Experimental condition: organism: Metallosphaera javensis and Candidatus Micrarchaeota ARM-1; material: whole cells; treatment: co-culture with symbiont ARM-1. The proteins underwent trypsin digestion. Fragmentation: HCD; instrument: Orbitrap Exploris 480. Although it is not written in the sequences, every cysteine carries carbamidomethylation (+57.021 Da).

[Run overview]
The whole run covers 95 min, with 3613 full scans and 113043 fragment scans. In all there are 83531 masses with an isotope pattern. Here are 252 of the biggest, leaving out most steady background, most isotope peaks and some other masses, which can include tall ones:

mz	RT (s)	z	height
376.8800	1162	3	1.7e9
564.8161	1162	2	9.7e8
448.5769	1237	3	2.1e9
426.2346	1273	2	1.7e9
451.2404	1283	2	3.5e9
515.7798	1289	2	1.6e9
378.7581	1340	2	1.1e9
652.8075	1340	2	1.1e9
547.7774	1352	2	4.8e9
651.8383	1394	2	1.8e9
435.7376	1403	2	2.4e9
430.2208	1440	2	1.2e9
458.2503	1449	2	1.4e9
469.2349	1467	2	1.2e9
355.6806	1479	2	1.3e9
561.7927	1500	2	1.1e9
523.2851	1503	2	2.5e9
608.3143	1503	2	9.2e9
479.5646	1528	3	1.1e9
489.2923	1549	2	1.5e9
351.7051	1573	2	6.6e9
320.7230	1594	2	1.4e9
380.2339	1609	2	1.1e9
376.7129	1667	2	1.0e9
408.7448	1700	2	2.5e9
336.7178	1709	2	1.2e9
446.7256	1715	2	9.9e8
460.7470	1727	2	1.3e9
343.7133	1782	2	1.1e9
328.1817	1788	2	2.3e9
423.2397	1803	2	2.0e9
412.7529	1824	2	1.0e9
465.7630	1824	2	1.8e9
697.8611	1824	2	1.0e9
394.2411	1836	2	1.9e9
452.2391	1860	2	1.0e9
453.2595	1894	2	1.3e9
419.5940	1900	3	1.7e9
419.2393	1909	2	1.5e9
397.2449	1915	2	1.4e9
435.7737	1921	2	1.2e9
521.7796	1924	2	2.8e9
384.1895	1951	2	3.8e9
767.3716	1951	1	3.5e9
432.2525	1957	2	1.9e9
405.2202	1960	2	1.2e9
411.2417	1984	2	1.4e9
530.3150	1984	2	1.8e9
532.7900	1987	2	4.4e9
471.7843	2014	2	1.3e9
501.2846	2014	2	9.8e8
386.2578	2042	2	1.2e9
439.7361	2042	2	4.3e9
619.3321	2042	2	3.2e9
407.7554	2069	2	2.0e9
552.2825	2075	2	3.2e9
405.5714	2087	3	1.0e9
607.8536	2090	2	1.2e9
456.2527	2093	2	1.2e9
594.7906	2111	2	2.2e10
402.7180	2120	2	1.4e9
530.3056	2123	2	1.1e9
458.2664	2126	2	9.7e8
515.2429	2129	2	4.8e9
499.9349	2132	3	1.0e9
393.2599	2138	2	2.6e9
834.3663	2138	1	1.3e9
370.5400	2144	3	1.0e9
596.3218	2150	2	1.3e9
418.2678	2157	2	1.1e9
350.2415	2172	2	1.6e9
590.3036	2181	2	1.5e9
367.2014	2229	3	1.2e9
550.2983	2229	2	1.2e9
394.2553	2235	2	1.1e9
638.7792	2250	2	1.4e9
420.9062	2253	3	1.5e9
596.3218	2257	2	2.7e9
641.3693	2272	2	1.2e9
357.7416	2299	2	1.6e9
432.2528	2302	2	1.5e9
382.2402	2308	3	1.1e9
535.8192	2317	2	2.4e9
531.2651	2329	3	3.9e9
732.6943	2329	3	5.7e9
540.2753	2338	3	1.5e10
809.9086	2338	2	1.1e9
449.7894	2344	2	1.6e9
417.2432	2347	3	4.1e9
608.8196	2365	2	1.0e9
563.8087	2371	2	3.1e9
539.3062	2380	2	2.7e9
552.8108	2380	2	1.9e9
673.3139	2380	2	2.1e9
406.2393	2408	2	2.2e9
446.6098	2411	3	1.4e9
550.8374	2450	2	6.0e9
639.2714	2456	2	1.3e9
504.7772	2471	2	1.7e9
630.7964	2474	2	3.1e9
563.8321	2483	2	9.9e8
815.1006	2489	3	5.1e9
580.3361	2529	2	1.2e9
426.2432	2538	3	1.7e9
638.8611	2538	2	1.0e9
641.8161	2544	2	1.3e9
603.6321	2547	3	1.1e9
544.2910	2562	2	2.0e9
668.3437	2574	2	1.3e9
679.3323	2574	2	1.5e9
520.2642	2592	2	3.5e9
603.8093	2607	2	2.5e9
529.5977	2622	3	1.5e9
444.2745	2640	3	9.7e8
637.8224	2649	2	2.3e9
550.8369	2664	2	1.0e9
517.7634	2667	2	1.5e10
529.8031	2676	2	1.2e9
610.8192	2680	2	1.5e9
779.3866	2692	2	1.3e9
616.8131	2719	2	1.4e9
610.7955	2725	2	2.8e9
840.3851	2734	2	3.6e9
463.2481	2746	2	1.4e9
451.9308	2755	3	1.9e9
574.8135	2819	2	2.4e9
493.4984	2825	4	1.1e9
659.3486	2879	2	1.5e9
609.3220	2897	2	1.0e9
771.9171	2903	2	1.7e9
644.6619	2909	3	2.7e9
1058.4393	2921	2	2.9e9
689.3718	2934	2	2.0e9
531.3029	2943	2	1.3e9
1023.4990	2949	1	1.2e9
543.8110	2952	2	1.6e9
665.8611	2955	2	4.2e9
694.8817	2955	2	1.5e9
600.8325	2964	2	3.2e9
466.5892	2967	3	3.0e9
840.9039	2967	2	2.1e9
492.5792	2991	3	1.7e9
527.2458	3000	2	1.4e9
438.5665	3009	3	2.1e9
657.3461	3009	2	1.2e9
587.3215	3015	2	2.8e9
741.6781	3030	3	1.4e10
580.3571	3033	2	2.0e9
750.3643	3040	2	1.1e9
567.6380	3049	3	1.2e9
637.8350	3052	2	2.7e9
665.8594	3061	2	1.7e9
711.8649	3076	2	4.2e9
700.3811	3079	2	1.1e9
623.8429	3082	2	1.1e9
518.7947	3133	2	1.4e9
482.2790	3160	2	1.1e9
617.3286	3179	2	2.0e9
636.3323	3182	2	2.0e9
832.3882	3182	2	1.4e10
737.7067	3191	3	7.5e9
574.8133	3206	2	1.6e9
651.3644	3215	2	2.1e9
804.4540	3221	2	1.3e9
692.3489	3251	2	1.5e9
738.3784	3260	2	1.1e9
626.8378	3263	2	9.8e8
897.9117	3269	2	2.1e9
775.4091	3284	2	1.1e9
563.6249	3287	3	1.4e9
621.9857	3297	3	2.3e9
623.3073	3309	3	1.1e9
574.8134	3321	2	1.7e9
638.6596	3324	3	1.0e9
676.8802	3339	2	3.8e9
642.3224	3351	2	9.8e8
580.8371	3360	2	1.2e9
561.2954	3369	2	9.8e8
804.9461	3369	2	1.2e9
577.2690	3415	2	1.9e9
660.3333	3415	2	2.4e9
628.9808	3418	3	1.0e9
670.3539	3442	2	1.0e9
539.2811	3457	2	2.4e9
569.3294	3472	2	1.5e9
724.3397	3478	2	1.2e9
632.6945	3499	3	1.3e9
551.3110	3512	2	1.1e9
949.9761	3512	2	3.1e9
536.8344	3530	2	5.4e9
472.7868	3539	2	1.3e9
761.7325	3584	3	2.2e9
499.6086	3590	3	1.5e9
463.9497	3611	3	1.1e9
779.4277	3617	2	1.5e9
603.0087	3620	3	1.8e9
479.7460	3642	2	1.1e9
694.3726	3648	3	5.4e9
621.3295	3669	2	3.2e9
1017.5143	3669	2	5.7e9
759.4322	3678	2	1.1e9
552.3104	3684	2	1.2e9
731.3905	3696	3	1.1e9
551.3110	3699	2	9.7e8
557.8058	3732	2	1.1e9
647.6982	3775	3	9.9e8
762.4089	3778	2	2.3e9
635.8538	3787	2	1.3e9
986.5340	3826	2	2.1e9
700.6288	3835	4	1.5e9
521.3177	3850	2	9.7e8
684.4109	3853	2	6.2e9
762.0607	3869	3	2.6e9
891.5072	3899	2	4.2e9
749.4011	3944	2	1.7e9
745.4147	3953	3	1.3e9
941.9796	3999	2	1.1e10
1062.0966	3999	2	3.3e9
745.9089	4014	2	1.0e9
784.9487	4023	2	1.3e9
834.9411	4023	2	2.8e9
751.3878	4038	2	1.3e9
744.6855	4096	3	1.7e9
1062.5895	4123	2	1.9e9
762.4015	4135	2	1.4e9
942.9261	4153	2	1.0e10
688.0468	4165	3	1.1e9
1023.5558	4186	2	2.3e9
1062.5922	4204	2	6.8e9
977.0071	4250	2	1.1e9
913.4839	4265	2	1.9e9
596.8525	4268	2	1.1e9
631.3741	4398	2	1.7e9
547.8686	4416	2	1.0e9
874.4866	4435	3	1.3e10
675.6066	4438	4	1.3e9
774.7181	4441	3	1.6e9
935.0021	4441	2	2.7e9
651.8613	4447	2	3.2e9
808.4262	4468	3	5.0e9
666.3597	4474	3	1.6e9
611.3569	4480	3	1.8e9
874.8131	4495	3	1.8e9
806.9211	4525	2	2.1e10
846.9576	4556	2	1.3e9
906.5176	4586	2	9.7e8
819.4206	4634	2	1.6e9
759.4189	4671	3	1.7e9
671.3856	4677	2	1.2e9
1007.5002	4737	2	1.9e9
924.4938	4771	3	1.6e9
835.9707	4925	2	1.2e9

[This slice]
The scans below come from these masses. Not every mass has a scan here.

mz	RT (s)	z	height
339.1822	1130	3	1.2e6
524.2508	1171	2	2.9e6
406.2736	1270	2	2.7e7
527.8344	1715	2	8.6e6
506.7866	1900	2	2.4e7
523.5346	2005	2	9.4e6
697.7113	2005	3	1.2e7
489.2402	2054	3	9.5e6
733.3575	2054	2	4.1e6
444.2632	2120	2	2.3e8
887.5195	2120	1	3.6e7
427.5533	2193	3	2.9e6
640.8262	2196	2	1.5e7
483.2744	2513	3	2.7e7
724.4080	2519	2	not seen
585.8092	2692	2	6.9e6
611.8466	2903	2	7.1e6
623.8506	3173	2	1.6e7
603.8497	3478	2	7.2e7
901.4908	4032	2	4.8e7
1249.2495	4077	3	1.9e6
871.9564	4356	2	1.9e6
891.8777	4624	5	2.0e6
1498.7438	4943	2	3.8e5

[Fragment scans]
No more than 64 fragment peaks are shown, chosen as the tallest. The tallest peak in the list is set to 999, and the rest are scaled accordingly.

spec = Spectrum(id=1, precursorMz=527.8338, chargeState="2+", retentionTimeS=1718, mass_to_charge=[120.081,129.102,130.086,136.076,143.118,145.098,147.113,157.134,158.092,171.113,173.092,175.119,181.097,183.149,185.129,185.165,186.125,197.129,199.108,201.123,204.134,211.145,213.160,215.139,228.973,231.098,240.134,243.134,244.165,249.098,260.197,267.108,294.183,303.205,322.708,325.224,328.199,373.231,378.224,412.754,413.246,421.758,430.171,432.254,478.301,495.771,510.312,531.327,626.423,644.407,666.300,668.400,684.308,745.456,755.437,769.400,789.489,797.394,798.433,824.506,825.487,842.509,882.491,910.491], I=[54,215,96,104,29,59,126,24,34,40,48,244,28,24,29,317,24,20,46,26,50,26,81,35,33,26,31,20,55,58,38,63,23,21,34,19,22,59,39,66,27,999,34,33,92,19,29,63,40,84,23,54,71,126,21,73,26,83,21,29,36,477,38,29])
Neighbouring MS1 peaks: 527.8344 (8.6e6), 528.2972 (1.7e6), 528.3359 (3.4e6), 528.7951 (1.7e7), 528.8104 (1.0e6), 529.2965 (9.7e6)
Likeliest peptide: VLPTLVK(me)DR, probability 0.55 / VLPTLVKD(me)R, probability 0.35
Labelled peaks, taking the likeliest candidate:
y7++ 421.758
y7+ 842.509
a2+ 185.165
y1+ 175.119
y6+ 745.456
y8++ 478.301
y5+ 644.407
b2+ 213.160
y7-H2O++ 412.754
y4+ 531.327
y6++ 373.231
internal PTLVK(me)D 668.400
internal PT 199.108
internal PT-CO 171.113
y7-NH3+ 825.487
internal TL 215.139
y1-NH3+ 158.092
y5++ 322.708
y3+ 432.254
internal PT-H2O 181.097
y7-NH3++ 413.246
internal LP 211.145
internal LP-CO 183.149
internal TL-H2O 197.129

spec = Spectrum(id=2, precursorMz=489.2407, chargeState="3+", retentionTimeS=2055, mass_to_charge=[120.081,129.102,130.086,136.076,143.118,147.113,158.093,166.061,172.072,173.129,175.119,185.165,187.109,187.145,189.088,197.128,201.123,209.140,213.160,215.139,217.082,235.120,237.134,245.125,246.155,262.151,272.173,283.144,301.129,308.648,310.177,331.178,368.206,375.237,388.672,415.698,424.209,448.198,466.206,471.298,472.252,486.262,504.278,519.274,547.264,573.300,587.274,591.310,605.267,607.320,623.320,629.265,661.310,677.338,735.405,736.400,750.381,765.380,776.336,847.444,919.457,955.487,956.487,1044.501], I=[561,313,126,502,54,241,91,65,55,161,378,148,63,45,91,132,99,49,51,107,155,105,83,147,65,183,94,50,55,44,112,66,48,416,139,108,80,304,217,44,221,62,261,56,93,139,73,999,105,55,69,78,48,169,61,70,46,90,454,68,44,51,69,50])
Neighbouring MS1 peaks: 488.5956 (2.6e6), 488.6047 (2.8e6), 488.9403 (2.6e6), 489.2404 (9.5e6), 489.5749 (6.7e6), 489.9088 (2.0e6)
Likeliest peptide: FYHVNDVSEISR, probability 0.99
Labelled peaks:
y5+ 591.310
F immonium 120.081
Y immonium 136.076
b6+ 776.336
y3+ 375.237
y1+ 175.119
b3+ 448.198
y4+ 504.278
internal HVND 466.206
y2+ 262.151
internal IS-CO 173.129
internal SE 217.082
y2-NH3+ 245.125
b6++ 388.672
y5-H2O+ 573.300
internal IS 201.123
b4+ 547.264
y1-NH3+ 158.093
internal SE-CO 189.088
internal HV 237.134
internal VS 187.109
a4+ 519.274
internal YH 301.129
a2+ 283.144
internal HV-CO 209.140
b5+ 661.310
y8+ 919.457

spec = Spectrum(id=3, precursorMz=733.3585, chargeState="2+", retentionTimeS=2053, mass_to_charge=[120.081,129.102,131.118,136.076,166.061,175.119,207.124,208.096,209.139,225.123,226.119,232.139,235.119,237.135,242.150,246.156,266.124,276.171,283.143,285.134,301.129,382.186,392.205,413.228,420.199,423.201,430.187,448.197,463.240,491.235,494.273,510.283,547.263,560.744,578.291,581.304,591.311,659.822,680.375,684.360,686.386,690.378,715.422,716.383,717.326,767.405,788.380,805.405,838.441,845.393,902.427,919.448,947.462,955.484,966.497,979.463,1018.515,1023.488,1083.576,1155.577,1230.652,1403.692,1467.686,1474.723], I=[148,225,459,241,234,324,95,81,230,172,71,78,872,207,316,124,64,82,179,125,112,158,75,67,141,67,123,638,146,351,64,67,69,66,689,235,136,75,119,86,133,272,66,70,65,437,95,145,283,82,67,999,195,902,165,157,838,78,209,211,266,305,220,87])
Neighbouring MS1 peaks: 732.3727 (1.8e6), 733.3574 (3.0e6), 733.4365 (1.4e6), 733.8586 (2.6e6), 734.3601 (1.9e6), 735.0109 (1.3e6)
The same neutral mass as scan 2, in a different charge state and at about the same time. Recurring here: scan 2's b3+, b4+, y1+, y5+ and y8+.
Likeliest peptide: FYHVNDVSEISR, probability 0.99
Labelled peaks:
y8+ 919.448
y9+ 1018.515
y10++ 578.291
b3+ 448.197
y1+ 175.119
y6+ 690.378
Y immonium 136.076
y10+ 1155.577
a2+ 283.143
F immonium 120.081
y7+ 805.405
a3+ 420.199
y5+ 591.311
b3-H2O+ 430.187
y7-NH3+ 788.380
y11++ 659.822
b4+ 547.263
y8-NH3+ 902.427

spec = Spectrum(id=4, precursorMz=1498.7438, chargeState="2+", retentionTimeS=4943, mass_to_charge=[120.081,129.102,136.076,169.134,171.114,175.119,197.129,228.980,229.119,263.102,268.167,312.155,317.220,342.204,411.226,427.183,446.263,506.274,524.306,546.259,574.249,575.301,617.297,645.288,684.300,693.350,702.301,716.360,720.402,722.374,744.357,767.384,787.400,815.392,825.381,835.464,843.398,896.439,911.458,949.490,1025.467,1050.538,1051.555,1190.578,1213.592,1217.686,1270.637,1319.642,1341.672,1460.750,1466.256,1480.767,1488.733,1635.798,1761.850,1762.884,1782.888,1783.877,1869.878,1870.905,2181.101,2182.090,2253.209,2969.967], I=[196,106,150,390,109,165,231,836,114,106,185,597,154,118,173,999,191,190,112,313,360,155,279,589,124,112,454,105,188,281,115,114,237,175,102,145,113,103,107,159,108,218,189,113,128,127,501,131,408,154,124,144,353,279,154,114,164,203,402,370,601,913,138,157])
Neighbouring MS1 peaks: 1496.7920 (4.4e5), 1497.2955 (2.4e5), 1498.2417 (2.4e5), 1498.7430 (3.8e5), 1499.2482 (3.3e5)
Likeliest peptide: GIPVDDFAPTLSFFFAGYTNLFEEVAK with an M+1 precursor, probability 0.99
Labelled peaks:
internal PVDD 427.183
y19+ iso1 2182.090
y19+ 2181.101
internal PVD 312.155
internal PVDDFA 645.288
y11+ 1270.637
y12+ 1341.672
y16+ 1869.878
internal PVDDF 574.249
y13+ 1488.733
y6+ 722.374
y14+ 1635.798
a8+ 787.400
y9+ 1050.538
b17+ iso1 1783.877
F immonium 120.081
y4+ 446.263
b3+ 268.167
b8+ 815.392
b17+ 1782.888
y8+ 949.490
y5+ 575.301
y26-H2O++ 1460.750
y3+ 317.220
Y immonium 136.076
y7+ 835.464
b12+ 1213.592
b7+ 744.357
b2+ 171.114
y1-H2O+ 129.102
a7+ 716.360

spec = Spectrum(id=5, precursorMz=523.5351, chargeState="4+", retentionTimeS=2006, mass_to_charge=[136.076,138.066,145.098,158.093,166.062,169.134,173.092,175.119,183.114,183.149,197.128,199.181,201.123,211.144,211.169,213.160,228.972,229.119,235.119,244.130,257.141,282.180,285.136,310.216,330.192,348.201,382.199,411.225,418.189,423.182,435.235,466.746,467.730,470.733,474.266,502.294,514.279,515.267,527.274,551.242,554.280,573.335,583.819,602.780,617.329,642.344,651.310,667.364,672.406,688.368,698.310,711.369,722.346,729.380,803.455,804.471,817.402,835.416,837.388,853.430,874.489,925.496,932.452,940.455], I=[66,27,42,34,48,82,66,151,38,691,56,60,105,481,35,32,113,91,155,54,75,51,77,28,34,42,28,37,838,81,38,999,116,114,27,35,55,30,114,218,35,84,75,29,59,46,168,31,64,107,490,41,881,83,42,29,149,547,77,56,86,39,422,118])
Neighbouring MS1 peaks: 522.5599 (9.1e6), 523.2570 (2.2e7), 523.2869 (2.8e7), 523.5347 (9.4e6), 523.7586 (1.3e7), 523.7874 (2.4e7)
Likeliest peptide: K(me)ELEQSPIVLSGELHNQR, probability 0.50 / KE(me)LEQSPIVLSGELHNQR, probability 0.15 / KELE(me)QSPIVLSGELHNQR, probability 0.15 / something unlisted, probability 0.20
Labelled peaks, taking the likeliest candidate:
y7-H2O+ 835.416
y1+ 175.119
y8+ 940.455
y8++ 470.733
y9++ 527.274
b6+ 729.380
y7+ 853.430
b5+ 642.344
b6-H2O+ 711.369
y4+ 554.280
y1-NH3+ 158.093
y5+ 667.364

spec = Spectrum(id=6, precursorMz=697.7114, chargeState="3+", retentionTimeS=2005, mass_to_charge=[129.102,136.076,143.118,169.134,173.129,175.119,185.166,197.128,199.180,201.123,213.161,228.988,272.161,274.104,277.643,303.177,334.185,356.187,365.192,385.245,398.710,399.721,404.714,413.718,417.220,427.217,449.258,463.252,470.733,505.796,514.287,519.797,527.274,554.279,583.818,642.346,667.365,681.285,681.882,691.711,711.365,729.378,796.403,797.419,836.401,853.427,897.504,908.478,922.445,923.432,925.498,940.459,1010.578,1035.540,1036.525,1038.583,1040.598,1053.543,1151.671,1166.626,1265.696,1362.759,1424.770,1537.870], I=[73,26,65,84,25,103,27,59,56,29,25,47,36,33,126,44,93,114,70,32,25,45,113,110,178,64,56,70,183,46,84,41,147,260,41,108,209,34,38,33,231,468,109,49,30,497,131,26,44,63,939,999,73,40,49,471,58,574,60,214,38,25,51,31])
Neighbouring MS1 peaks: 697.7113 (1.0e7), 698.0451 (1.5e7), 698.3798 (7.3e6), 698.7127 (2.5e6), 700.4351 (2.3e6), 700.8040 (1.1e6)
Likeliest peptide: KE(me)LEQSPVILSGELHNQR, probability 0.70 / something unlisted, probability 0.30
Labelled peaks:
y8+ 940.459
b8+ 925.498
y9+ 1053.543
y7+ 853.427
b9+ 1038.583
b6+ 729.378
y4+ 554.279
b6-H2O+ 711.365
y10+ 1166.626
y5+ 667.365
y8++ 470.733
y3+ 417.220
y9++ 527.274
a8+ 897.504
y4++ 277.643
b6-H2O++ 356.187
b7-H2O++ 404.714
b7++ 413.718
y6+ 796.403
b5+ 642.346
y1+ 175.119
y5++ 334.185
b4+ 514.287
internal PV-CO 169.134
b6++ 365.192
b8++ 463.252
y7++ 427.217
y8-NH3+ 923.432
b10+ 1151.671
internal PV 197.128
b13+ 1424.770
y9-NH3+ 1036.525
y8-H2O+ 922.445
y2+ 303.177
y10++ 583.818
b9++ 519.797
y9-H2O+ 1035.540
y12++ 681.882
y11+ 1265.696
b2+ 272.161
internal SGE 274.104
precursor-H2O+++ 691.711
b3+ 385.245
y7-NH3+ 836.401
internal LS 201.123
internal VI-CO 185.166
b8-NH3+ 908.478
y6++ 398.710
internal VI 213.161
internal LS-CO 173.129
y12+ 1362.759

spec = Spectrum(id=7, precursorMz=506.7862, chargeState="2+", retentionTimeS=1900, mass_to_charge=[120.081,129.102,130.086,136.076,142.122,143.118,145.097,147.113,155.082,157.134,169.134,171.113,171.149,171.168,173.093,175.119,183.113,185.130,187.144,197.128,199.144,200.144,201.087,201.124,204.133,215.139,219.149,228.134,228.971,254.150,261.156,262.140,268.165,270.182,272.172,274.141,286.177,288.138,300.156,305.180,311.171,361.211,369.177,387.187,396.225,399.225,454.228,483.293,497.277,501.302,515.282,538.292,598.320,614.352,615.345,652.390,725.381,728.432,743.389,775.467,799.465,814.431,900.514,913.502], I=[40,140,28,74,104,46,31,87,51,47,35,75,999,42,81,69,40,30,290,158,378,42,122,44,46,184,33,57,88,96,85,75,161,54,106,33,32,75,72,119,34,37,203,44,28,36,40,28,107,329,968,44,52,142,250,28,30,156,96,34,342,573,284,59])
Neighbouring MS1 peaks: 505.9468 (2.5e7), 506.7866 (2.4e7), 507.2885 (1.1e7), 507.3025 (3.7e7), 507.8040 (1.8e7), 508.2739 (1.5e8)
Likeliest peptide: VVAEVPGVDK, probability 0.99
Labelled peaks:
a2+ 171.149
y5+ 515.282
y8+ 814.431
b2+ 199.144
internal PGVD 369.177
internal VP 197.128
y6+ 614.352
y1-H2O+ 129.102
internal AE 201.087
y5-H2O+ 497.277
y7+ 743.389
internal VPG 254.150
y1+ 147.113
internal AE-CO 173.093
y2+ 262.140
internal VA 171.113
internal VAE 300.156
y9+ 913.502
b3+ 270.182
internal PG 155.082
internal VA-CO 143.118
y3+ 361.211
b4+ 399.225
internal VP-CO 169.134
y7-H2O+ 725.381
y1-NH3+ 130.086

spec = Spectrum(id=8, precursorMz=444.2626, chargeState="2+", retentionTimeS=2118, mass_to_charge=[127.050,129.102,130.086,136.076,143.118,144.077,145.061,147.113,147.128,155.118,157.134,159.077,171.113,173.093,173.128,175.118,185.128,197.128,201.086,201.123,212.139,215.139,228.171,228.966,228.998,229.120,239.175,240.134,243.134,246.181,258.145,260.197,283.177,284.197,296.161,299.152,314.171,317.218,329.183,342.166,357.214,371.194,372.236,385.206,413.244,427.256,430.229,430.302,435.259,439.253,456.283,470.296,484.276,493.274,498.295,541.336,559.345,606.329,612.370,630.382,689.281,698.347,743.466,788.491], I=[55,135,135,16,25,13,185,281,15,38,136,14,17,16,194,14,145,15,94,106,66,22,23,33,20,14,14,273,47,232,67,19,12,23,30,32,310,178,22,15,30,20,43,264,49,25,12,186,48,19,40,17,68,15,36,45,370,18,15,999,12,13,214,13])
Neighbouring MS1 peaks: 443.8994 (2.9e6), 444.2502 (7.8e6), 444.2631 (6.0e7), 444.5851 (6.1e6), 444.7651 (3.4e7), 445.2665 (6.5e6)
Likeliest peptide: GSLAELAVK, probability 0.98
Labelled peaks:
y6+ 630.382
y5+ 559.345
internal LAE 314.171
y1+ 147.113
b3-H2O+ 240.134
internal AELA 385.206
y2+ 246.181
y7+ 743.466
internal SL-CO 173.128
y4+ 430.302
b2+ 145.061
y3+ 317.218
internal LA 185.128
internal LA-CO 157.134
y1-H2O+ 129.102
y1-NH3+ 130.086
internal SL 201.123
internal AE 201.086
b3+ 258.145
b2-H2O+ 127.050
precursor-H2O++ 435.259
internal EL 243.134
y5-H2O+ 541.336
y7++ 372.236
internal LAE-H2O 296.161
internal LAEL 427.256
internal AV-CO 143.118
y2-H2O+ 228.171
internal LAV 284.197
b4+ 329.183
internal EL-CO 215.139
internal AV 171.113
internal AE-CO 173.093
y6-H2O+ 612.370

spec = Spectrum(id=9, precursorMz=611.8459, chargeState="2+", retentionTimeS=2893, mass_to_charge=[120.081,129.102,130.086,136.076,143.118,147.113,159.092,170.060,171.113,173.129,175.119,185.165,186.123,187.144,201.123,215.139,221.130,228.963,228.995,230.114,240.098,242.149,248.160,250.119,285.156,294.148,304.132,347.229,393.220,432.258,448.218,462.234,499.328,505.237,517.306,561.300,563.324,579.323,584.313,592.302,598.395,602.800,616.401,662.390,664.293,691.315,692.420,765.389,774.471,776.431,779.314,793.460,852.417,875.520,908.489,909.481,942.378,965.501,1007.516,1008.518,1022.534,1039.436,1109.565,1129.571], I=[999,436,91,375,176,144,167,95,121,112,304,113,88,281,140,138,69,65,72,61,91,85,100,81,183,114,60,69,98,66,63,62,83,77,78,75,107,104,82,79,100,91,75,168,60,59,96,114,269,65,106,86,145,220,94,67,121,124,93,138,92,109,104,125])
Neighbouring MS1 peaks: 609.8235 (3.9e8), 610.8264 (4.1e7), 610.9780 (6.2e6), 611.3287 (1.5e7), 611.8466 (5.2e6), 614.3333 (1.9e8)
Likeliest peptide: VANYLVGIVM(ox)K, probability 0.99
Labelled peaks:
y1-H2O+ 129.102
Y immonium 136.076
b3+ 285.156
a2+ 143.118
y6+ 662.390
y1+ 147.113
b2+ 171.113
y2+ 294.148
y5+ 563.324
y6-CH4SO+ 598.395
y3+ 393.220
y1-NH3+ 130.086
b5+ 561.300
b4+ 448.218
internal ANYL 462.234

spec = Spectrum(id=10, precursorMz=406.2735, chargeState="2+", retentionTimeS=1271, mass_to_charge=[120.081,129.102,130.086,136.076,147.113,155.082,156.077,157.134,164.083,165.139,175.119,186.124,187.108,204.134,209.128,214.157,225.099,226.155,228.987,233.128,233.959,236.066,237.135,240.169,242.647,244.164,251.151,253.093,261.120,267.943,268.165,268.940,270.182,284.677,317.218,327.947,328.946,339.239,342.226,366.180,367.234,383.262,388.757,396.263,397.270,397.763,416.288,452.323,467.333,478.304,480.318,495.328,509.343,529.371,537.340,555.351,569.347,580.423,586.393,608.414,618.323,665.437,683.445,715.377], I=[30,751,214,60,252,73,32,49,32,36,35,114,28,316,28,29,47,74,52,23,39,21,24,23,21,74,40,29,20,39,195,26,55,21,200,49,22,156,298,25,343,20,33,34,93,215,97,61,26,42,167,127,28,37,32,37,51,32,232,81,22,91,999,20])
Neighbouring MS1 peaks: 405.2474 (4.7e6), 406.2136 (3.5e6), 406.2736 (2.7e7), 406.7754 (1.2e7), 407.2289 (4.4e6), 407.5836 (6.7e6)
Likeliest peptide: KPGLVIGK, probability 0.99
Labelled peaks:
y7+ 683.445
y1-H2O+ 129.102
internal PGLV 367.234
y2+ 204.134
y7++ 342.226
y1+ 147.113
y6+ 586.393
precursor-NH3++ 397.763
y1-NH3+ 130.086
y3+ 317.218
internal PGL 268.165
internal PGLVI 480.318
b5+ 495.328
y2-H2O+ 186.124
y4+ 416.288
precursor-H2O++ 397.270
b7+ 665.437
b6+ 608.414
b2+ 226.155
internal PG 155.082
internal GLV 270.182
b5-NH3+ 478.304
y5+ 529.371
b4+ 396.263
internal PGLVIG 537.340
y2-NH3+ 187.108
b2-NH3+ 209.128
a5+ 467.333

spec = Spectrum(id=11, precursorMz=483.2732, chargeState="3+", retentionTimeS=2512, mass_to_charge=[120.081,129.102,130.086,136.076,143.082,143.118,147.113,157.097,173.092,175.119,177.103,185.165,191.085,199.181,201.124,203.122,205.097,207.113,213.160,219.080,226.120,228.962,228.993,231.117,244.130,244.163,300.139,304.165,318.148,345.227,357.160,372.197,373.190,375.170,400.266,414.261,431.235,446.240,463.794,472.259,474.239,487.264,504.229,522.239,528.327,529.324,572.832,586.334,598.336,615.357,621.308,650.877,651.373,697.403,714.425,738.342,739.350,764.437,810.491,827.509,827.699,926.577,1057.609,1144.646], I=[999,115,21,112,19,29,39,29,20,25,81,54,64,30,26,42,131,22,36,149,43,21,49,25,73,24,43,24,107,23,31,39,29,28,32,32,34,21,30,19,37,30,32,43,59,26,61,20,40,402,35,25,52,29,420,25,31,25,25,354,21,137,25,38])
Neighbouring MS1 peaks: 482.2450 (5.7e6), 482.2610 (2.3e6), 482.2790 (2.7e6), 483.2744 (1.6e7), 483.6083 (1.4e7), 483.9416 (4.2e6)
Likeliest peptide: FGVSMVIVSQRPK, probability 0.99
Labelled peaks:
F immonium 120.081
y6+ 714.425
y5+ 615.357
y7+ 827.509
internal SM 219.080
y8+ 926.577
b2+ 205.097
y1-H2O+ 129.102
internal VSM 318.148
a2+ 177.103
internal GVS 244.130
internal SM-CO 191.085
y10++ 572.832
y4+ 528.327
internal VI-CO 185.165
b5+ 522.239
internal VSM-H2O 300.139
internal GVS-H2O 226.120
internal MV-CO 203.122
y5-NH3+ 598.336
internal SQR 372.197
y1+ 147.113
y10+ 1144.646
internal VI 213.160
b6+ 621.308
internal SMVI 431.235
b5-H2O+ 504.229
y7++ 414.261
y3+ 400.266
y8++ 463.794
internal GV 157.097
y6-NH3+ 697.403
b4-H2O+ 373.190
internal GVSM 375.170
internal MV 231.117
y9+ 1057.609
y7-NH3+ 810.491
y12++ 650.877
b3+ 304.165
y2+ 244.163
y1-NH3+ 130.086

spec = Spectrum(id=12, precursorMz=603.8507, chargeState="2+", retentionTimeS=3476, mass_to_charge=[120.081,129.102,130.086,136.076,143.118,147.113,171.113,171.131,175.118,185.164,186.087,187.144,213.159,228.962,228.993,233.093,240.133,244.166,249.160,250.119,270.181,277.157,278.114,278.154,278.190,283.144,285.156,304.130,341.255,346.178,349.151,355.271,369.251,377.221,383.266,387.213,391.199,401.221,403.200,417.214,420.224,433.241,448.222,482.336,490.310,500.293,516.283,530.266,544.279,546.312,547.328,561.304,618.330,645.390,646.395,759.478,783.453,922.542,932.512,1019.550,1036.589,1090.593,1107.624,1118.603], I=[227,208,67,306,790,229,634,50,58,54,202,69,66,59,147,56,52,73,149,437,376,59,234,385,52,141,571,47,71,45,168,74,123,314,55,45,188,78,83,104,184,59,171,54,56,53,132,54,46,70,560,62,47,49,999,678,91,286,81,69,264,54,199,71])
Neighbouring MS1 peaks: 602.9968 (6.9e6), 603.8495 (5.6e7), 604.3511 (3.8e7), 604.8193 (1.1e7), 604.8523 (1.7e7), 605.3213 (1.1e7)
Relative to scan 9, this peptide measures about 15.99 Da lighter. The peaks in common include scan 9's b2+, b3+, b4+, b5+ and y1+. Shifted by that mass: scan 9's y2+ to 278.154, y3+ to 377.221, y5+ to 547.328, y6+ to 646.395.
Likeliest peptide: VANYLVGIVMK, probability 0.99
Labelled peaks:
y6+ 646.395
a2+ 143.118
y7+ 759.478
b2+ 171.113
b3+ 285.156
y5+ 547.328
internal NY-CO 250.119
y2+ 278.154
internal LVG 270.181
y3+ 377.221
Y immonium 136.076
y8+ 922.542
y9+ 1036.589
internal NY 278.114
y1+ 147.113
y1-H2O+ 129.102
internal AN 186.087
y10+ 1107.624
internal NYL 391.199
a4+ 420.224
b4+ 448.222
internal ANY 349.151
internal YL-CO 249.160
internal VGIV 369.251
internal GIVM 401.221
y9-NH3+ 1019.550
y1-NH3+ 130.086
internal LV 213.159
b5+ 561.304
internal YL 277.157
y4+ 490.310
internal LVGI 383.266
internal LV-CO 185.164
y10-NH3+ 1090.593
b5-NH3+ 544.279

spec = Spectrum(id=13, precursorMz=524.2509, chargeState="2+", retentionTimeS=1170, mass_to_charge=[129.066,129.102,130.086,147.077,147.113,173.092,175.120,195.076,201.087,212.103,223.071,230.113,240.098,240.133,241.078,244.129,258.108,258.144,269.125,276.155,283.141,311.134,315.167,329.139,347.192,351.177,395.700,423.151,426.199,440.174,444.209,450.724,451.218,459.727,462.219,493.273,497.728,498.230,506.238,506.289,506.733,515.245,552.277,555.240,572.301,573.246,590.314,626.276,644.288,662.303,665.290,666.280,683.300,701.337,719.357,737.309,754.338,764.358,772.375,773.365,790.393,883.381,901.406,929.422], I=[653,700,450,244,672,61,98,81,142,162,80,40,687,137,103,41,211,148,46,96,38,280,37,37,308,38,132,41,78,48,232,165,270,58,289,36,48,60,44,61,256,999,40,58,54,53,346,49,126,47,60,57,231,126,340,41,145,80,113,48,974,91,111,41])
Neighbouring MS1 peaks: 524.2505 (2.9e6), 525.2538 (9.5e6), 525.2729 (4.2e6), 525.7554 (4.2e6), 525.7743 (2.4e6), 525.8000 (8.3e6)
Likeliest peptide: EQAEKDAEK, probability 0.99
Labelled peaks:
precursor-H2O++ 515.245
y7+ 790.393
y1-H2O+ 129.102
b2-H2O+ 240.098
y1+ 147.113
y1-NH3+ 130.086
y5+ 590.314
y6+ 719.357
y3+ 347.192
y4+ 462.219
b3-H2O+ 311.134
y8-NH3++ 451.218
y4-H2O+ 444.209
b6-H2O+ 683.300
b2+ 258.108
y8-H2O++ 450.724
y2-H2O+ 258.144
b7-H2O+ 754.338
internal AE 201.087
y7++ 395.700
y2+ 276.155
b8-H2O+ 883.381
internal AE-CO 173.092
y8++ 459.727
y5-H2O+ 572.301
y7-NH3+ 773.365
b4-H2O+ 440.174
internal KD 244.129
a2+ 230.113
y6-H2O++ 351.177
internal KDA 315.167

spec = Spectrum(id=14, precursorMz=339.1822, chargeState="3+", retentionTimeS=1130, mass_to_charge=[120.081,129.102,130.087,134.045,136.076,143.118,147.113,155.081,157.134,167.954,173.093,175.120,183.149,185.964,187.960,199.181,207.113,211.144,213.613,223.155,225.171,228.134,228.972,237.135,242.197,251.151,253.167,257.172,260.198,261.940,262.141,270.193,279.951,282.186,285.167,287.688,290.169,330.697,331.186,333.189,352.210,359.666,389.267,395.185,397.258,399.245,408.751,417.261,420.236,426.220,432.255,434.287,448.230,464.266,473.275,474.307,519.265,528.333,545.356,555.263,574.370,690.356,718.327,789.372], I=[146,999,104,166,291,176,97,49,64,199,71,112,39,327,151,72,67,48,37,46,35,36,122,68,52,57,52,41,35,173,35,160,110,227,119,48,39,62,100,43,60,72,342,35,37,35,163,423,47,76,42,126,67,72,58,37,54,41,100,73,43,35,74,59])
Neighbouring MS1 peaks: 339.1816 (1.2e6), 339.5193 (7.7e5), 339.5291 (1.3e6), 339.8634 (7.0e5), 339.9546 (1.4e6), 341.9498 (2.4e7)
Likeliest peptide: IIAYEHNR, probability 0.90
Labelled peaks:
Y immonium 136.076
y1+ 175.120
y3+ 426.220
y5+ 718.327
y4+ 555.263
y5++ 359.666
a2+ 199.181
y6+ 789.372
y3++ 213.613
y6++ 395.185

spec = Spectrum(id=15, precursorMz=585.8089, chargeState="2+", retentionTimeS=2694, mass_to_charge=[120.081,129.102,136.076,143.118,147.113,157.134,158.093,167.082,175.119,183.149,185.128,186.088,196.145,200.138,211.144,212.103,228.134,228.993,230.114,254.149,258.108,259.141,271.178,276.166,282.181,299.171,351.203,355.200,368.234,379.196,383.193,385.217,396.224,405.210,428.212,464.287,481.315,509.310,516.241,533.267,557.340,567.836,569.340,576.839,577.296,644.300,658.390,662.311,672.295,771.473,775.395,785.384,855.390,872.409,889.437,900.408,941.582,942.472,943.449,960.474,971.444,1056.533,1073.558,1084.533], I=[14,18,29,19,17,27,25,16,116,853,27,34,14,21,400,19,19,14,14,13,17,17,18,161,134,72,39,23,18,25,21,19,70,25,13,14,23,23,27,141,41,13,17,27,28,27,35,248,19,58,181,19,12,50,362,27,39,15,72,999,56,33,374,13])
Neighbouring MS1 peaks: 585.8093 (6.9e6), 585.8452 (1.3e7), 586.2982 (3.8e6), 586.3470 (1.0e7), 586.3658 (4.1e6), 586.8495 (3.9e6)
Likeliest peptide: PLANLEQETR, probability 0.99
Labelled peaks:
y8+ 960.474
a2+ 183.149
b2+ 211.144
y9+ 1073.558
y7+ 889.437
y5+ 662.311
y6+ 775.395
y2+ 276.166
y4+ 533.267
b3+ 282.181
y1+ 175.119
y8-NH3+ 943.449
internal LAN 299.171
b4+ 396.224
y7-NH3+ 872.409
internal AN 186.088
y9-NH3+ 1056.533
precursor-NH3++ 577.296
internal LA-CO 157.134
y5-H2O+ 644.300
y4-NH3+ 516.241
internal LA 185.128
y3+ 405.210
y1-NH3+ 158.093
b4-NH3+ 379.196
a5+ 481.315
b5+ 509.310
internal NL-CO 200.138
internal NL 228.134
y2-NH3+ 259.141
internal EQ 258.108
y8-H2O+ 942.472
internal EQ-CO 230.114
internal ANLE 428.212

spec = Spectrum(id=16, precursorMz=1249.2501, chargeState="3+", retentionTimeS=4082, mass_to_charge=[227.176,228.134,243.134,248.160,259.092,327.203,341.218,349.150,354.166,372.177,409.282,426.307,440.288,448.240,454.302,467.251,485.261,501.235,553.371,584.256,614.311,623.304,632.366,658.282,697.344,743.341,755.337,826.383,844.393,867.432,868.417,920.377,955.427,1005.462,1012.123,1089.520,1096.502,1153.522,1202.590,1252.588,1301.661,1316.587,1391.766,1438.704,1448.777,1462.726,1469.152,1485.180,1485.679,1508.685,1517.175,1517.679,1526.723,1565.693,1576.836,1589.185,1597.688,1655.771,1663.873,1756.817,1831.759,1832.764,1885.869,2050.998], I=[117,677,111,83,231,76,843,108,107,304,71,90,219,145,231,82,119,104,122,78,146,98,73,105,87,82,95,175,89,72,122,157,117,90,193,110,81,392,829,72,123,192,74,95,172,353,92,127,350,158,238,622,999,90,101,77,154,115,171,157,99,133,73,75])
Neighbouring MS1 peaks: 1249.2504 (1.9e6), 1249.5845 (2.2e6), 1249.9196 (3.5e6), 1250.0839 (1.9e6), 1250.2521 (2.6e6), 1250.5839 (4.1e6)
Likeliest peptide: LNLLVCPPYNADFDGDEM(ox)NLHVPQSEEAIAETK, probability 0.90
Labelled peaks:
b3+ 341.218
y11+ 1202.590
b2+ 228.134
y27++ iso1 1517.679
y27-CH4SO++ iso1 1485.679
y27++ 1517.175
b4+ 454.302
internal NLLV 440.288
y4+ 448.240
y27-CH4SO++ 1485.180
y12+ 1301.661
b5+ 553.371
internal YNA 349.150
internal PPYNAD 658.282
a4+ 426.307
y2+ 248.160
y6+ 632.366

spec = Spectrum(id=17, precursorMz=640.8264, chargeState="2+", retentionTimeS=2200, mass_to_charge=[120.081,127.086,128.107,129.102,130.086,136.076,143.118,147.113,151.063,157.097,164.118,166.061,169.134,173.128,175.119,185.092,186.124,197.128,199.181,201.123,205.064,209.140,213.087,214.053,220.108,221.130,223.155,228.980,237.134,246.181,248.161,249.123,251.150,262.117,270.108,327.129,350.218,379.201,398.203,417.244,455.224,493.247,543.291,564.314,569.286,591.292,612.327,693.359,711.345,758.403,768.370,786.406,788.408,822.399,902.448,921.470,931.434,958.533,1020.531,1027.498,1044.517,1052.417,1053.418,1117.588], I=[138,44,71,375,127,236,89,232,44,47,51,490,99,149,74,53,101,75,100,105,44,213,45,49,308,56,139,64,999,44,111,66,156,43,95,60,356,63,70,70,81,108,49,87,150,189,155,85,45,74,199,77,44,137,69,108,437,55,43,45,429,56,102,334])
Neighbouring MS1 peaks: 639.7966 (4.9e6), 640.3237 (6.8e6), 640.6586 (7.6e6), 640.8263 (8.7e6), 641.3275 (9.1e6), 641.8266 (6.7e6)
Likeliest peptide: VHLYGAFNMTK, probability 0.99
Labelled peaks:
b2+ 237.134
y8+ 931.434
y9+ 1044.517
y1-H2O+ 129.102
b3+ 350.218
Y immonium 136.076
y1+ 147.113
a2+ 209.140
y7+ 768.370
y10++ 591.292
internal HL 251.150
internal HL-CO 223.155
F immonium 120.081
y1-NH3+ 130.086
y2+ 248.161
y4+ 493.247
b8+ 902.448
y3+ 379.201
y6+ 711.345
y9-NH3+ 1027.498
b7+ 788.408
internal FN 262.117

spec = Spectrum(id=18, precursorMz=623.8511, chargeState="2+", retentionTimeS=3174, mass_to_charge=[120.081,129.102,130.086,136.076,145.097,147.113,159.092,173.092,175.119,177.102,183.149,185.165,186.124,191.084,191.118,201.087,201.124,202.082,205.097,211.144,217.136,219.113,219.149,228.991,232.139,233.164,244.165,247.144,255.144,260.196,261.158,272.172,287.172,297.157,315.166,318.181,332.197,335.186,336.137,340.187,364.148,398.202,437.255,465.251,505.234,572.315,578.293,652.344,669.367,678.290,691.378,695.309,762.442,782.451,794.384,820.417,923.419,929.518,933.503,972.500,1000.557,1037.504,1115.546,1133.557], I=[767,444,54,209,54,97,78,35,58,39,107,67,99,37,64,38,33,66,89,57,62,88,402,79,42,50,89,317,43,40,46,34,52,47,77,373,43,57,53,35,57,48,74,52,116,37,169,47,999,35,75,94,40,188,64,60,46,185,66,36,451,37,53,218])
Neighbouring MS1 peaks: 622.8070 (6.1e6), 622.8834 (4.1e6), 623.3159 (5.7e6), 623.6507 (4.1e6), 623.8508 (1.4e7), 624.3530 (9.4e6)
Likeliest peptide: FVAFIPTQAPR, probability 0.99
Labelled peaks:
y6+ 669.367
F immonium 120.081
y9+ 1000.557
a2+ 219.149
b3+ 318.181
b2+ 247.144
y7+ 782.451
y8+ 929.518
internal IP-CO 183.149
internal AF 219.113
a4+ 437.255
internal AF-CO 191.118
y1+ 175.119
y6++ 335.186
internal IP 211.144
b4+ 465.251
internal FI-CO 233.164
internal PTQA 398.202
y6-NH3+ 652.344
internal QAP 297.157
internal FI 261.158
internal AFI 332.197
y2-NH3+ 255.144
y5+ 572.315
y2+ 272.172

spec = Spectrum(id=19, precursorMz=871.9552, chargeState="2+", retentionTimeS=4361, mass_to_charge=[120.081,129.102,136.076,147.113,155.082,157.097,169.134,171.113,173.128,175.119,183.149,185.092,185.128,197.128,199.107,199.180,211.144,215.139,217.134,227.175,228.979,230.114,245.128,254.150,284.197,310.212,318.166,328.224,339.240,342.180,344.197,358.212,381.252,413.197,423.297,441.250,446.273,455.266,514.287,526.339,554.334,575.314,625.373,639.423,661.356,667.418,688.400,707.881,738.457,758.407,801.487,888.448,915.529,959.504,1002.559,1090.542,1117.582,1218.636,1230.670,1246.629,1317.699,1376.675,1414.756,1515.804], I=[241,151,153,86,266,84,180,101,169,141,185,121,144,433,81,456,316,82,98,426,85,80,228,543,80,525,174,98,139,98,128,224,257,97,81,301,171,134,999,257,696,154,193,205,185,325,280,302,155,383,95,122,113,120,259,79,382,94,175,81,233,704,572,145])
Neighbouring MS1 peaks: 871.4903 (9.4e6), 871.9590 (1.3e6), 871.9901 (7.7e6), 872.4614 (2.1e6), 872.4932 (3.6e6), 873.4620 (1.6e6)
Likeliest peptide: PGVIPYIDWAHTFAR, probability 0.35 / something unlisted, probability 0.65
Labelled peaks:
y11+ 1376.675
b3+ 254.150
b2+ 155.082
F immonium 120.081
b5-H2O+ 446.273
Y immonium 136.076
y1+ 175.119
y7+ 888.448

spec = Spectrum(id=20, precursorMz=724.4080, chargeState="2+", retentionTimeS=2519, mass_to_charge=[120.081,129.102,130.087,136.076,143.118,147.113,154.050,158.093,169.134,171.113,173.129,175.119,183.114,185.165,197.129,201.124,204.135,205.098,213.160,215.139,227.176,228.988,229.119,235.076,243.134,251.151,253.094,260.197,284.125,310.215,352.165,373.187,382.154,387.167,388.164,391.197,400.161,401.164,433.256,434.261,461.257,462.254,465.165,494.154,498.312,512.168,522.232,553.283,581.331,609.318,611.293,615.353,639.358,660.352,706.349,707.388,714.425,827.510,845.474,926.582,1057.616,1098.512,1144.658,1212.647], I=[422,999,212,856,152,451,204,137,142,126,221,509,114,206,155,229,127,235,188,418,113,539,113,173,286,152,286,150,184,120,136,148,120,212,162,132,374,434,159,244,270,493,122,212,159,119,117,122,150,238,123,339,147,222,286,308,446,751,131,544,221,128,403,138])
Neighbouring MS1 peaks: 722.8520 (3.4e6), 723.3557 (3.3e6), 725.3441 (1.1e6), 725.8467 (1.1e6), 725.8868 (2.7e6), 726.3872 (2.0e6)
The same neutral mass as scan 11, at another charge and at about the same time. Shared peaks include that scan's b5+, y1+, y5+, y6+, y7+, y8+, y9+ and y10+.
Likeliest peptide: FGVSMVIVSQRPK, probability 0.99
Labelled peaks:
y1-H2O+ 129.102
y7+ 827.510
y8+ 926.582
y1+ 147.113
y6+ 714.425
F immonium 120.081
y10+ 1144.658
y5+ 615.353
b2+ 205.098
y9+ 1057.616
y1-NH3+ 130.087
b4-H2O+ 373.187
b4+ 391.197
b5+ 522.232

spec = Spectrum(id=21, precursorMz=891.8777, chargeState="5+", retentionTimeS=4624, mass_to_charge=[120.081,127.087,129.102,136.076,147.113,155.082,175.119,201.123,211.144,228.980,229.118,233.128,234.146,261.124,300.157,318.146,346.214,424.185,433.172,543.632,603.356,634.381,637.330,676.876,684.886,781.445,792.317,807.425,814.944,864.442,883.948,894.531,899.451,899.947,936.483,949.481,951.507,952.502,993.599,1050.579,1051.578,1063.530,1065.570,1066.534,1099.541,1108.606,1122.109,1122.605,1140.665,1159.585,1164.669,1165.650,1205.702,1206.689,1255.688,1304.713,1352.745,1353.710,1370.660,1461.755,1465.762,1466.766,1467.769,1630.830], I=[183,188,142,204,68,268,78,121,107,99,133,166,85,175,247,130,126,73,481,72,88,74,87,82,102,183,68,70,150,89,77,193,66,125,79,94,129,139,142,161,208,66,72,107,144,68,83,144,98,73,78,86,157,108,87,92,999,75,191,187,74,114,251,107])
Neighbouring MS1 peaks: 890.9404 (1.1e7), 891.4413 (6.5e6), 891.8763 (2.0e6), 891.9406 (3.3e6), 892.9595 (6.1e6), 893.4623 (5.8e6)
Likeliest peptide: unassigned

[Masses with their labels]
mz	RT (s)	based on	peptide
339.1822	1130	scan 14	IIAYEHNR
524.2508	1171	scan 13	EQAEKDAEK
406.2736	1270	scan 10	KPGLVIGK
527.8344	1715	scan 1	VLPTLVK(me)DR (site uncertain)
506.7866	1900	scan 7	VVAEVPGVDK
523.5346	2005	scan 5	K(me)ELEQSPIVLSGELHNQR (site uncertain)
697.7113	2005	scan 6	KE(me)LEQSPVILSGELHNQR (uncertain)
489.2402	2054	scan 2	FYHVNDVSEISR
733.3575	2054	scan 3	FYHVNDVSEISR
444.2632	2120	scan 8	GSLAELAVK
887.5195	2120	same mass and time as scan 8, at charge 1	GSLAELAVK
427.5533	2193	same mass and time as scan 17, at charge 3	VHLYGAFNMTK
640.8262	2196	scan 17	VHLYGAFNMTK
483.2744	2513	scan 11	FGVSMVIVSQRPK
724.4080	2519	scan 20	FGVSMVIVSQRPK
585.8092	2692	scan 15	PLANLEQETR
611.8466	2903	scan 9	VANYLVGIVM(ox)K
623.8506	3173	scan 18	FVAFIPTQAPR
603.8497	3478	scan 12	VANYLVGIVMK
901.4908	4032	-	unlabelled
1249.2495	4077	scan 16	LNLLVCPPYNADFDGDEM(ox)NLHVPQSEEAIAETK
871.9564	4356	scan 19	PGVIPYIDWAHTFAR (only a guess)
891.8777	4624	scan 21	unlabelled
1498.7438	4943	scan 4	GIPVDDFAPTLSFFFAGYTNLFEEVAK with an M+1 precursor